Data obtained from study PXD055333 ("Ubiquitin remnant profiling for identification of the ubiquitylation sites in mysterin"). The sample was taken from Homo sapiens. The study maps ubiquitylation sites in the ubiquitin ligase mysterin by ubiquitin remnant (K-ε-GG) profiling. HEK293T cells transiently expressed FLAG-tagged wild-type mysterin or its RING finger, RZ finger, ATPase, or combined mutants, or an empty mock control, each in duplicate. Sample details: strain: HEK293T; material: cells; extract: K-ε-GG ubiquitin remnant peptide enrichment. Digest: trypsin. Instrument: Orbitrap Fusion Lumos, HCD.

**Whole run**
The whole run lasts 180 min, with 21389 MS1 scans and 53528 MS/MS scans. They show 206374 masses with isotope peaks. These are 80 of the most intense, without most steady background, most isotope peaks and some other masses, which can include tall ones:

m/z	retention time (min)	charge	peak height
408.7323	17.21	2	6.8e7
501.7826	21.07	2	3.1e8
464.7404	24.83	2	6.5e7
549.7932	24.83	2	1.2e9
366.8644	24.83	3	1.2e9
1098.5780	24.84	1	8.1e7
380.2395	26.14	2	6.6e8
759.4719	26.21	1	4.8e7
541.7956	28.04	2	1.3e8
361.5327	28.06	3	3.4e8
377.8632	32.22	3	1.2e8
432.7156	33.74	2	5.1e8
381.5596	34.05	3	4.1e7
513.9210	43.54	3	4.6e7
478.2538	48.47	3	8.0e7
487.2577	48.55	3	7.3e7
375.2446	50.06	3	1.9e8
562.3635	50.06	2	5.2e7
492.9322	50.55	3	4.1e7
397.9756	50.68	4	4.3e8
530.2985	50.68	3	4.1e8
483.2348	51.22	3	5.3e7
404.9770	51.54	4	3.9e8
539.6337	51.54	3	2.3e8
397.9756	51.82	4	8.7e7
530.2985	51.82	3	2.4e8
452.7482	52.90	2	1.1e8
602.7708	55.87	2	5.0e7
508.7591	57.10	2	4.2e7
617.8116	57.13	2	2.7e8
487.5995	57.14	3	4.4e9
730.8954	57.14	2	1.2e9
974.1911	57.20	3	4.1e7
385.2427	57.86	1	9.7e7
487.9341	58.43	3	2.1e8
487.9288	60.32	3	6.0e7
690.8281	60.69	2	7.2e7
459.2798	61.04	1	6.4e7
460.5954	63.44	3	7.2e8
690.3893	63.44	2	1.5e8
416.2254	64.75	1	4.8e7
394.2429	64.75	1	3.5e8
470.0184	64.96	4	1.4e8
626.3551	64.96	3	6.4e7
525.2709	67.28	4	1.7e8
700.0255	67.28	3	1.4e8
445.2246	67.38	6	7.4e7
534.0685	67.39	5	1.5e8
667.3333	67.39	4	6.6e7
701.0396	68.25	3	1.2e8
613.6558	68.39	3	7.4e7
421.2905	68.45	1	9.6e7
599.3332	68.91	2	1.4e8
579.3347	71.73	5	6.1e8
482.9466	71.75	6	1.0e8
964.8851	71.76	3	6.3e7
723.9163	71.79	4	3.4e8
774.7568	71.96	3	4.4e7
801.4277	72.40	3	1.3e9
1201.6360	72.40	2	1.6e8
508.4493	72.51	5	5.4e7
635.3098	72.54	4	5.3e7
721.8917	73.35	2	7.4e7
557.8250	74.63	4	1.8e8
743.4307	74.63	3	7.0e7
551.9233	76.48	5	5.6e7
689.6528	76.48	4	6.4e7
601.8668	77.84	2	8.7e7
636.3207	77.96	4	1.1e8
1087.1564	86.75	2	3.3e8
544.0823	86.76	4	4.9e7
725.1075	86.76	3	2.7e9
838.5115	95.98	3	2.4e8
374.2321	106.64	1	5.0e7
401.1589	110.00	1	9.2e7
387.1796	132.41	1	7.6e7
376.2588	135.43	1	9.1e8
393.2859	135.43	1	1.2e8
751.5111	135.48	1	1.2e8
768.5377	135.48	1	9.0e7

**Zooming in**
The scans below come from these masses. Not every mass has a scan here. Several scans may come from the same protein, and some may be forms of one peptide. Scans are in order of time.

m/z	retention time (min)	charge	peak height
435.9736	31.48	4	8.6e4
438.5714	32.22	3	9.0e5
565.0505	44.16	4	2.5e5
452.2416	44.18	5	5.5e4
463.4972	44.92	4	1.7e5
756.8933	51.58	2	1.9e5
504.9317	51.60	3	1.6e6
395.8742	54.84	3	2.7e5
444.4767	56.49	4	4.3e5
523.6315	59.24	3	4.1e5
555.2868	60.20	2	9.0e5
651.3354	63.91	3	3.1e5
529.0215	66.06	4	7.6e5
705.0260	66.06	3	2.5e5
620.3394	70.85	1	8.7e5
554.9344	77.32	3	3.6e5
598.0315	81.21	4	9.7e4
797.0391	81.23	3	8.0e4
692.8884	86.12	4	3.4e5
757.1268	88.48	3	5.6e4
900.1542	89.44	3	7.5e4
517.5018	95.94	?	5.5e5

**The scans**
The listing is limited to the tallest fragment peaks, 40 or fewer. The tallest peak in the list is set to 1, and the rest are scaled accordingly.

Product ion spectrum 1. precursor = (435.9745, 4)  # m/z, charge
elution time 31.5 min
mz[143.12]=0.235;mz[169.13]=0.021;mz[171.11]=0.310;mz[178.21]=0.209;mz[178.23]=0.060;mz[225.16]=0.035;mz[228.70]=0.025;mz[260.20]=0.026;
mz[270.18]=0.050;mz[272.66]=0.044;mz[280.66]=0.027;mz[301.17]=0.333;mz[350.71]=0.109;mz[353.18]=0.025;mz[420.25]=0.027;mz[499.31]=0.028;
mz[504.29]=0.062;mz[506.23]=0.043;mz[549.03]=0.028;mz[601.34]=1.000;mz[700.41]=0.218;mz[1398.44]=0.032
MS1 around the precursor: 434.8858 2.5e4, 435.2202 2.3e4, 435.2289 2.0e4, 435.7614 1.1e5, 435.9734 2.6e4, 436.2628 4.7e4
Peptide call: LSGK[GG]TVVAHTSPWM[Oxidation]P (unlikely, 30%)
Peak labels:
601.34  b5
301.17  b5^2
700.41  b6
350.71  b6^2

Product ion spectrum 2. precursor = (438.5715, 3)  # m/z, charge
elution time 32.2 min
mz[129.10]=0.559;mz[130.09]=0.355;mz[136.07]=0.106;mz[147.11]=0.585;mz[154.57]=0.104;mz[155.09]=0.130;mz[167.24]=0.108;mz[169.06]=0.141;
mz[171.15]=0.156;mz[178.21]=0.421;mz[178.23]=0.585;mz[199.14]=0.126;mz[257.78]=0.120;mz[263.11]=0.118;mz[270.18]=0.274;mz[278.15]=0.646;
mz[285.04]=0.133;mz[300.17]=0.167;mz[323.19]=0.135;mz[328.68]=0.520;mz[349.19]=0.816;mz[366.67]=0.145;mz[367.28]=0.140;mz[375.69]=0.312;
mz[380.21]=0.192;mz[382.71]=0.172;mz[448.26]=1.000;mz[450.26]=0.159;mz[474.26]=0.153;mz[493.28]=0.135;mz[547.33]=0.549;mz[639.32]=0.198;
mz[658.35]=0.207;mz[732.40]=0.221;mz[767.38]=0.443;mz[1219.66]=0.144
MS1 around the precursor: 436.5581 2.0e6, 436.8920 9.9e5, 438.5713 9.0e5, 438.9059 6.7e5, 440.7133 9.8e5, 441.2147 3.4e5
Peptide call: HK[GG]TTGQVVAMK (confident, 99%)
Peak labels:
448.26  y4
349.19  y3
278.15  y2
147.11  y1
129.10  y1-18
547.33  y5
767.38  b6
130.09  y1-17
375.69  b6-17^2
270.18  internal VVA
732.40  y7
658.35  y6-17
639.32  b5
380.21  b2
171.15  internal VV-28
474.26  b8-18^2
199.14  internal VV

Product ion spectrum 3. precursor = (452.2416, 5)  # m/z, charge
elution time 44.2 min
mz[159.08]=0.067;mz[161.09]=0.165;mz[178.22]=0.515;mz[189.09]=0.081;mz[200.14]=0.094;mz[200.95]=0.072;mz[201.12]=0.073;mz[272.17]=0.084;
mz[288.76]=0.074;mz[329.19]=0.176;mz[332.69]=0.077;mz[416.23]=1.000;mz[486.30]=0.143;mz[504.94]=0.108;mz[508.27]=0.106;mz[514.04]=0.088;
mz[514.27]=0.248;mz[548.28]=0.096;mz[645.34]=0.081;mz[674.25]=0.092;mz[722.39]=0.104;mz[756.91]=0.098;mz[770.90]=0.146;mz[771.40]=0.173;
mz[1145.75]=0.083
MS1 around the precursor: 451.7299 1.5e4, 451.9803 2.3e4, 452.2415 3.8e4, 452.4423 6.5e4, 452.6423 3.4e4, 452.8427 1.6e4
Peptide call: TSPSSDK[GG]VQKDKAELISGPR (unlikely, 20%); else TSPSSDKVQK[GG]DKAELISGPR (unlikely, 20%); else TSPSSDKVQKDK[GG]AELISGPR (unlikely, 20%)
Peak labels (best match):
416.23  y4
329.19  y3
161.09  a2
272.17  y2
189.09  b2

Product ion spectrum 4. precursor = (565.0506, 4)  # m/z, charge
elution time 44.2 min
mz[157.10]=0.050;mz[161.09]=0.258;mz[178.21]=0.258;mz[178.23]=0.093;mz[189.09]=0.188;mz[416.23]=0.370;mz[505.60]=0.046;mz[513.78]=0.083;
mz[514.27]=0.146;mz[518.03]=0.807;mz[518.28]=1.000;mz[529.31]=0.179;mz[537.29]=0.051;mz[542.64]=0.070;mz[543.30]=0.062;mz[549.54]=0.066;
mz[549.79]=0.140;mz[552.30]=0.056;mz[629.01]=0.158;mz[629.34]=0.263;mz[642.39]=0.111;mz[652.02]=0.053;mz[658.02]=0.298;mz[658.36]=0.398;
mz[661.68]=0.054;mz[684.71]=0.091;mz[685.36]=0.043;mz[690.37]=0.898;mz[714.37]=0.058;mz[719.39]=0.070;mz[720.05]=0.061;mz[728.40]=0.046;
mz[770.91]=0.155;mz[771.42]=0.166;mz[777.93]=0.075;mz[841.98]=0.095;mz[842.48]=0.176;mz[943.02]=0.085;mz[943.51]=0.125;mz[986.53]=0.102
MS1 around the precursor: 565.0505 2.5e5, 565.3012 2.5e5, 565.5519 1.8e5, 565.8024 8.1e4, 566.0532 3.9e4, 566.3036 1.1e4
Peptide call: TSPSSDKVQK[GG]DKAELISGPR (likely, 65%); else TSPSSDKVQKDK[GG]AELISGPR (unlikely, 30%)
Peak labels (best match):
518.28  y18^4 13C
690.37  y18^3
518.03  y18^4
658.36  y17^3 13C
416.23  y4
658.02  y17^3
629.34  y16^3 13C
161.09  a2
189.09  b2
529.31  y5
842.48  y8
771.42  y7
629.01  y16^3
943.51  y16^2 13C
642.39  y6
986.53  y17^2
841.98  y14^2
943.02  y16^2
777.93  y13^2
719.39  y19^3
543.30  y10^2
728.40  y12^2

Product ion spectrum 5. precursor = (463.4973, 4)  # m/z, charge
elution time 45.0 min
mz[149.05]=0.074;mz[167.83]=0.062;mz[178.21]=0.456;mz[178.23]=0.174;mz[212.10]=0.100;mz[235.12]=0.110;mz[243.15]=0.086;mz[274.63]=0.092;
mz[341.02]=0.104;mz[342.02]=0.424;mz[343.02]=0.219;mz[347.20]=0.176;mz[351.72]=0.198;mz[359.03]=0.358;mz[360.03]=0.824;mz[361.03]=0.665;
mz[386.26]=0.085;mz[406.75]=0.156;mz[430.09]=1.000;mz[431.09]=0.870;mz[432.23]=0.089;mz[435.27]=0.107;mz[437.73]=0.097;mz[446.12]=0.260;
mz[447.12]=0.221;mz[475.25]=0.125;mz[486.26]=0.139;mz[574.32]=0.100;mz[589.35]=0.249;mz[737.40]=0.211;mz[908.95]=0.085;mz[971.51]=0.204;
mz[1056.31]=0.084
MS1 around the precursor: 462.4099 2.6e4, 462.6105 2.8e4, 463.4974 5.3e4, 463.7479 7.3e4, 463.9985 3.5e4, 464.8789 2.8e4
Peptide call: LFHTAPNVPHYAK[GG]NK (likely, 80%); else LFHTAPNVPHYAKNK[GG] (unlikely, 5%)
Peak labels (best match):
737.40  y5
971.51  y7
486.26  y7^2
574.32  y4
437.73  y6^2
243.15  b2-18

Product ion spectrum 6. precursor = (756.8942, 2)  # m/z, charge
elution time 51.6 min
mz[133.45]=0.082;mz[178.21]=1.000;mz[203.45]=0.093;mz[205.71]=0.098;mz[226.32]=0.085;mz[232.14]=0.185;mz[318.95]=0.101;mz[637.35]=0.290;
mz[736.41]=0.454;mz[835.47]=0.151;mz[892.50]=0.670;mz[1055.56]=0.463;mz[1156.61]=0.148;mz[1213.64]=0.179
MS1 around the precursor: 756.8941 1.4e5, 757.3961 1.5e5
Peptide call: IGEGTYGVVYK[GG]GR (confident, 99%)
Peak labels:
892.50  y7
1055.56  y8
736.41  y5
637.35  y4
232.14  y2
1213.64  y10
835.47  y6
1156.61  y9

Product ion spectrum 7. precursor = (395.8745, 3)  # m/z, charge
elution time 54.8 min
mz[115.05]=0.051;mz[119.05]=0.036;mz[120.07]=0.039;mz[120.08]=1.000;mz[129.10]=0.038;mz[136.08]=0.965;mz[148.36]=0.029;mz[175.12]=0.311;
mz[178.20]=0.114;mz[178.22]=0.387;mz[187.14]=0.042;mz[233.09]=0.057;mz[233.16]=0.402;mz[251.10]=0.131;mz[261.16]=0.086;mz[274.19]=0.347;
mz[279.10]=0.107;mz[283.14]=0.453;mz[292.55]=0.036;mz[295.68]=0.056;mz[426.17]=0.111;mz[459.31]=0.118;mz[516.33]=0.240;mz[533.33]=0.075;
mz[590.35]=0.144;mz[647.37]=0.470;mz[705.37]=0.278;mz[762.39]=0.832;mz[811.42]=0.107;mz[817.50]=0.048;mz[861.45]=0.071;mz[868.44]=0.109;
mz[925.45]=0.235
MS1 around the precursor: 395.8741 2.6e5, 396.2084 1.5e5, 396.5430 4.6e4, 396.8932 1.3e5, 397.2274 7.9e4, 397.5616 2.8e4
Peptide call: IFYDMK[GG]VR (confident, 99%)
Peak labels:
120.08  F immonium
136.08  Y immonium
762.39  y5
647.37  y4
233.16  a2
274.19  y2
175.12  y1
516.33  y3
925.45  y6
251.10  internal YD-28
426.17  internal FYD
279.10  internal YD
261.16  b2

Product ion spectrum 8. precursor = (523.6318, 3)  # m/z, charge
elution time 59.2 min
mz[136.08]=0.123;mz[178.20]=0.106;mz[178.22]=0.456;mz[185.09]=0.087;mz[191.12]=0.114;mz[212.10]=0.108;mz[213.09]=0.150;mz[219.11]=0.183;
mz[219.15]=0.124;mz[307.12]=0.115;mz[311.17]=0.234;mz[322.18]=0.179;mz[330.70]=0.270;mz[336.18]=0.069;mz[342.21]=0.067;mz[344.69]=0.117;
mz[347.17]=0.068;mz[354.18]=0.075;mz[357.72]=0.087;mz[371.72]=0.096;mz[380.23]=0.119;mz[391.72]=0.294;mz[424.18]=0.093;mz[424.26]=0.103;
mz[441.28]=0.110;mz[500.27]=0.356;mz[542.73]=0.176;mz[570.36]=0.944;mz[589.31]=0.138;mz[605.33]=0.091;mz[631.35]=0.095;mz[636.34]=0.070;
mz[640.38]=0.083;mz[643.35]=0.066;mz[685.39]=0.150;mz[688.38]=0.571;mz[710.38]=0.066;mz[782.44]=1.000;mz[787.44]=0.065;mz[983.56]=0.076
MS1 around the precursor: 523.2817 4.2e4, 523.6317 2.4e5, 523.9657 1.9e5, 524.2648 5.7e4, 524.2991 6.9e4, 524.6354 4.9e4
Peptide call: FAQK[GG]VVPDPNVIK (confident, 99%)
Peak labels:
782.44  y7
570.36  y5
688.38  b5
500.27  b8^2
391.72  y7^2
311.17  internal PNV
219.11  b2
213.09  internal PD
685.39  y6
589.31  b4
344.69  b5^2
191.12  a2
441.28  internal K[GG]VV
212.10  internal PN
424.26  internal PNVI
424.18  internal PDPN
185.09  internal PD-28
636.34  internal PDPNVI
336.18  b5-17^2
347.17  b3
342.21  internal K[GG]V

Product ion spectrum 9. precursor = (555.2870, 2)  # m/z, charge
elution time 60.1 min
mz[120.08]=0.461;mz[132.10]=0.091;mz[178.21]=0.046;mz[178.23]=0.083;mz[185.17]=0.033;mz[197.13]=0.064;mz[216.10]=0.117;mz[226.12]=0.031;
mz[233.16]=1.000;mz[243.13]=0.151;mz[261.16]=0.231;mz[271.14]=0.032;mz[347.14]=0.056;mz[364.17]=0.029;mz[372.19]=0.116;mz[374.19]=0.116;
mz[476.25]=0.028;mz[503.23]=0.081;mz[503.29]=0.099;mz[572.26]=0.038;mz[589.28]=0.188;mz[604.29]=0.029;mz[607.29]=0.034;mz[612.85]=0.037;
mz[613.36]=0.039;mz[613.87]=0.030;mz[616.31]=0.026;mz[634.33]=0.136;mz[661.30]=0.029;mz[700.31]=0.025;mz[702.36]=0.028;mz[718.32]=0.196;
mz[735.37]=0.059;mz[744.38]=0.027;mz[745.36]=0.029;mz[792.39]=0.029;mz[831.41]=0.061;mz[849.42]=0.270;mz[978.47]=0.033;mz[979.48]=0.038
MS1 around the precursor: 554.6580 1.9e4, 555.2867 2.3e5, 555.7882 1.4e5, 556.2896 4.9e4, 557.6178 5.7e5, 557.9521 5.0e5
Peptide call: FISQMK[GG]EI (confident, 99%)
Peak labels:
233.16  a2
120.08  F immonium
849.42  b6
261.16  b2
589.28  b5-18
243.13  y2-18
634.33  y4
216.10  internal SQ
372.19  internal K[GG]E
374.19  internal MK[GG]
503.29  y3
132.10  y1
503.23  internal MK[GG]E
831.41  b6-18
347.14  internal SQM
607.29  b5
978.47  b7
745.36  y5-17
476.25  b4
744.38  y5-18
616.31  y4-18

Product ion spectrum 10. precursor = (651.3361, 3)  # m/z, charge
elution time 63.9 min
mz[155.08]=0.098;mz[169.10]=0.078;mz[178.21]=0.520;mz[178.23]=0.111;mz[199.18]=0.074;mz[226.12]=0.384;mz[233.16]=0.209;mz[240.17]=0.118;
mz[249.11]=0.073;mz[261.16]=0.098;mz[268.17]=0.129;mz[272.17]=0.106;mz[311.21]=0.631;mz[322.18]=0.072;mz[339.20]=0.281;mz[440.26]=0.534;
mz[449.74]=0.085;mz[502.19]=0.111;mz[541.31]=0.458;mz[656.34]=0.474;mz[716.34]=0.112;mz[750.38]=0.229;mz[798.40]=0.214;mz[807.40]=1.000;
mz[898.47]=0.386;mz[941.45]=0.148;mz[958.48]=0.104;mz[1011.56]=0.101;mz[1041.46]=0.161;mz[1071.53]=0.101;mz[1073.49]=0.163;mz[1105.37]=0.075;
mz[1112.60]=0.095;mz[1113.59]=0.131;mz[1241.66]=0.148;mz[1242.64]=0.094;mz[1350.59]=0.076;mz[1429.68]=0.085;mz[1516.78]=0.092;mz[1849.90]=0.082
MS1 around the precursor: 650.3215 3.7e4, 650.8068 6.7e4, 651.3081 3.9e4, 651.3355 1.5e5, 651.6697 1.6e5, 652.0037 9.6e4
Peptide call: APGIPSGMETLK[GG]DTPAPR (confident, 99%)
Peak labels:
807.40  y14^2
311.21  a4
440.26  y4
656.34  y6
541.31  y5
898.47  y7
226.12  b3
339.20  b4
798.40  y14-18^2
1241.66  y10
941.45  b10
268.17  internal PGI
502.19  internal PSGME
272.17  y2
1011.56  y8
155.08  internal PG
1112.60  y9
449.74  y7^2
169.10  b2

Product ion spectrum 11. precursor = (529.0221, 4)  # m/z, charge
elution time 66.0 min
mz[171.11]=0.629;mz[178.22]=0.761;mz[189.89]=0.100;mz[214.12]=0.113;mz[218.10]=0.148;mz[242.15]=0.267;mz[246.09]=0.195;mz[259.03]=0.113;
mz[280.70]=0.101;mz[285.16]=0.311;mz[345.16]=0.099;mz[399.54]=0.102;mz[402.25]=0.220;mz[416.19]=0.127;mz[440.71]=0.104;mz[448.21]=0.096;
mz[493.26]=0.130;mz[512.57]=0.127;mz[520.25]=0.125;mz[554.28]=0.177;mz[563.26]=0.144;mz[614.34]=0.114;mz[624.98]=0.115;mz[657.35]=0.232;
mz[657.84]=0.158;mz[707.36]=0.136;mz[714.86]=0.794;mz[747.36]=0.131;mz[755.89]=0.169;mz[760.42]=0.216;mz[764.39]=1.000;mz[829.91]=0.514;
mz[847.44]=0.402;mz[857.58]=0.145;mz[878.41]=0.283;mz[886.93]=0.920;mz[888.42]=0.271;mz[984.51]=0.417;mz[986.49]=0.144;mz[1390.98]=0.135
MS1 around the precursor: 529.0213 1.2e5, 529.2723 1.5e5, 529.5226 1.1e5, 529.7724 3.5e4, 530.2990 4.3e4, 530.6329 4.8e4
Peptide call: GLAVNMVDSK[GG]HSMNILNR (confident, 99%)
Peak labels:
764.39  y12^2
886.93  y14^2
714.86  y11^2
171.11  b2
829.91  y13^2
984.51  y8
847.44  y7
285.16  internal AVN
878.41  y14-17^2
242.15  b3
657.35  y10^2
402.25  y3
760.42  y6
246.09  internal NM
218.10  internal NM-28
416.19  internal AVNM
214.12  internal VN

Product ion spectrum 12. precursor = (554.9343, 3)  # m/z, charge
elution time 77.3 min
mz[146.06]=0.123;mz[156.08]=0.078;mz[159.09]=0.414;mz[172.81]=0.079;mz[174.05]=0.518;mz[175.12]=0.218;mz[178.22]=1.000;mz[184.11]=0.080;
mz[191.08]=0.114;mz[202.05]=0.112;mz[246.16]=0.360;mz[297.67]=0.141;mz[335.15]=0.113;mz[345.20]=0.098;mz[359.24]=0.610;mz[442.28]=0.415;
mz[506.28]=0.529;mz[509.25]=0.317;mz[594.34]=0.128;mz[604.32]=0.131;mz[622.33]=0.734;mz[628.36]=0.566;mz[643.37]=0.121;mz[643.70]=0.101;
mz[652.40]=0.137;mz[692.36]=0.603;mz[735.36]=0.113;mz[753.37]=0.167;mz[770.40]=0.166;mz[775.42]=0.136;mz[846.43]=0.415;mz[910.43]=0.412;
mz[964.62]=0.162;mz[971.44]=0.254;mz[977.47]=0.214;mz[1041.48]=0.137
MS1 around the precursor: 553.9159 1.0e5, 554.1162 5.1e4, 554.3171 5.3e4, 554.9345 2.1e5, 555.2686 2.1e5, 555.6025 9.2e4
Peptide call: no confident match

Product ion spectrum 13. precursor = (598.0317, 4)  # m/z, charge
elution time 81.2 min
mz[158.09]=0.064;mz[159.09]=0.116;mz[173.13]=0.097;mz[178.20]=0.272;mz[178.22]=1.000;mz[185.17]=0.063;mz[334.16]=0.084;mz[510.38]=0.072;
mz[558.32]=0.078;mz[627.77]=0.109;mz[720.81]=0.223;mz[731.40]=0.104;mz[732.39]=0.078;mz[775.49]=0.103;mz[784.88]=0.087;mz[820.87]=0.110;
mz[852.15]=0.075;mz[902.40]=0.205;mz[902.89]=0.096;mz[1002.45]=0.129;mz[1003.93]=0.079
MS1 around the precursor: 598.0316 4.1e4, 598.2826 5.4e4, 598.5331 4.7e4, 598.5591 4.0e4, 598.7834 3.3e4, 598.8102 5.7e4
Peptide call: NASLSIYSIWFYDKNDC[Carbamidomethyl]HR (probable, 90%)
Peak labels:
720.81  y10^2
902.40  y13^2
1002.45  y15^2
159.09  W immonium
820.87  y12^2
627.77  y9^2
158.09  a2

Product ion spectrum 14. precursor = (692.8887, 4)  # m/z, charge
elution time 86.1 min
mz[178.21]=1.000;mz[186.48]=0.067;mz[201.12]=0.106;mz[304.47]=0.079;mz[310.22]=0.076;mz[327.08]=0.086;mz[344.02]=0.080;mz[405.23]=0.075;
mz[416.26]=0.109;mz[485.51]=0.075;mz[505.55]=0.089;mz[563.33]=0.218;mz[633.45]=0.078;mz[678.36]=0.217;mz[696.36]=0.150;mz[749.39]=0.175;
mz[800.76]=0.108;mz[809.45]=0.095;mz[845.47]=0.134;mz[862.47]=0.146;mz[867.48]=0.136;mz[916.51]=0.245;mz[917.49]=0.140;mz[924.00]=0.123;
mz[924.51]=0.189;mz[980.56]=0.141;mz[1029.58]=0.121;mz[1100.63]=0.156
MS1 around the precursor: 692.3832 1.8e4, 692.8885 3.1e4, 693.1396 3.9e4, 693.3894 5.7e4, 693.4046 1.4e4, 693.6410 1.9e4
Peptide call: DLKPQNLLIDDKGTIK[GG]LADFGLAR (possible, 55%); else DLKPQNLLIDDK[GG]GTIKLADFGLAR (unlikely, 30%)
Peak labels (best match):
563.33  y5
678.36  y6
924.51  y16^2 13C
749.39  y7
696.36  b6
862.47  y8
980.56  y17^2
924.00  y16^2
416.26  y4
201.12  a2
809.45  b7
405.23  b7^2

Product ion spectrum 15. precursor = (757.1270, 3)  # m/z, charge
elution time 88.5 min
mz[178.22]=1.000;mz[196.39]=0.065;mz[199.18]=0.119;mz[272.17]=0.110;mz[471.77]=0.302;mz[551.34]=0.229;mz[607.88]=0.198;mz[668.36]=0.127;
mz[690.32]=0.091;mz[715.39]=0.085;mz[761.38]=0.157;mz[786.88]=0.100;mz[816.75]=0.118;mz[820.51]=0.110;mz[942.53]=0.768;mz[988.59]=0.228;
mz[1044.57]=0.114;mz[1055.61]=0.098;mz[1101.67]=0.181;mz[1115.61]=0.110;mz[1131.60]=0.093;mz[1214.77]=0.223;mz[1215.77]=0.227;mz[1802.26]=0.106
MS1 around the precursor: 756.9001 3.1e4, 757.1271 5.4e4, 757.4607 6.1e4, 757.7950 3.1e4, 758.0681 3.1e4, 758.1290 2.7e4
Peptide call: LLK[GG]THLPLALLPQTLLDQK (possible, 60%)
Peak labels:
942.53  y8
471.77  y8^2
551.34  b9^2
1215.77  b10 13C
1214.77  b10
607.88  b10^2
1101.67  b9
668.36  internal PQTLLD
199.18  a2
820.51  b6
1055.61  y9

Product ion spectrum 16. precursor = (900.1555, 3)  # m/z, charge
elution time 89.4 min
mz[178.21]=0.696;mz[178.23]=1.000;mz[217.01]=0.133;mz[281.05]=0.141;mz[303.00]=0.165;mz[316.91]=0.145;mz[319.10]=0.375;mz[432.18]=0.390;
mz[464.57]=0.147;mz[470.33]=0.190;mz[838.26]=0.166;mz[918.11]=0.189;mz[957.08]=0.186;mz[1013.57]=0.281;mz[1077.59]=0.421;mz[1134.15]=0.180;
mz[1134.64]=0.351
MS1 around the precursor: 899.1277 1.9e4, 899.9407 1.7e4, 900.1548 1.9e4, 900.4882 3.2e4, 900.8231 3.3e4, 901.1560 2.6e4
Peptide call: [Acetyl]-M[Oxidation]ELIQDTSRPPLEYVK[GG]GVPLIK (possible, 60%)
Peak labels:
1077.59  y18^2
432.18  b3
319.10  b2
1134.64  y19^2 13C
1013.57  y17^2
470.33  y4
1134.15  y19^2

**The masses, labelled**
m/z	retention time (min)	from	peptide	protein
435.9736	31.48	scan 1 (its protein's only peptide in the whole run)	LSGK[GG]TVVAHTSPWM[Oxidation]P (only a guess)	ZNF318, if the peptide is right (rests on one peptide)
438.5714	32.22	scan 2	HK[GG]TTGQVVAMK	CDK1
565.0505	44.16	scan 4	TSPSSDKVQK[GG]DKAELISGPR (site uncertain)	GGCX
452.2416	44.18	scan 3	TSPSSDK[GG]VQKDKAELISGPR (only a guess)	GGCX, if the peptide is right
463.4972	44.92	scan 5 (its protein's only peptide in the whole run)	LFHTAPNVPHYAK[GG]NK (site uncertain)	METAP1 (rests on one peptide)
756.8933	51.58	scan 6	IGEGTYGVVYK[GG]GR	CDK1
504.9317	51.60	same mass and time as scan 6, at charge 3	IGEGTYGVVYK[GG]GR	CDK1
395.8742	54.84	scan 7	IFYDMK[GG]VR	DSTN
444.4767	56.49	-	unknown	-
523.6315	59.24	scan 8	FAQK[GG]VVPDPNVIK	DDX19A (or a close relative)
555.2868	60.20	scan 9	FISQMK[GG]EI	ZMYM1
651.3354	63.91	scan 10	APGIPSGMETLK[GG]DTPAPR	SULT1A1
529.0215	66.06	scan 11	GLAVNMVDSK[GG]HSMNILNR	DDX19A (or a close relative)
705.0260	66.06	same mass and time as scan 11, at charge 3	GLAVNMVDSK[GG]HSMNILNR	DDX19A (or a close relative)
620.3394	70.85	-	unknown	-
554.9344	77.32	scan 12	unknown	-
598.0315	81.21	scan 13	NASLSIYSIWFYDKNDC[Carbamidomethyl]HR	DCP1A
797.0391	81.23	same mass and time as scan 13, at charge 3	NASLSIYSIWFYDKNDC[Carbamidomethyl]HR	DCP1A
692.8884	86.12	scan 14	DLKPQNLLIDDKGTIK[GG]LADFGLAR (site uncertain)	CDK1
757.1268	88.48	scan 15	LLK[GG]THLPLALLPQTLLDQK (uncertain)	SULT1A1 (or a close relative), if the peptide is right
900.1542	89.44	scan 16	[Acetyl]-M[Oxidation]ELIQDTSRPPLEYVK[GG]GVPLIK (uncertain)	SULT1A1 (or a close relative), if the peptide is right
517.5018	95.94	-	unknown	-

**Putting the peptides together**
- Scans 2, 6 and 14: 3 peptides of Cyclin-dependent kinase 1 (CDK1, P06493). These scans cover residues 10-33 and 128-151 of its 297 residues.
- Scans 8 and 11: 2 peptides of ATP-dependent RNA helicase DDX19A (DDX19A, Q9NUU7). These scans cover residues 283-295 and 436-453 of its 478 residues. Each could also come from a close relative.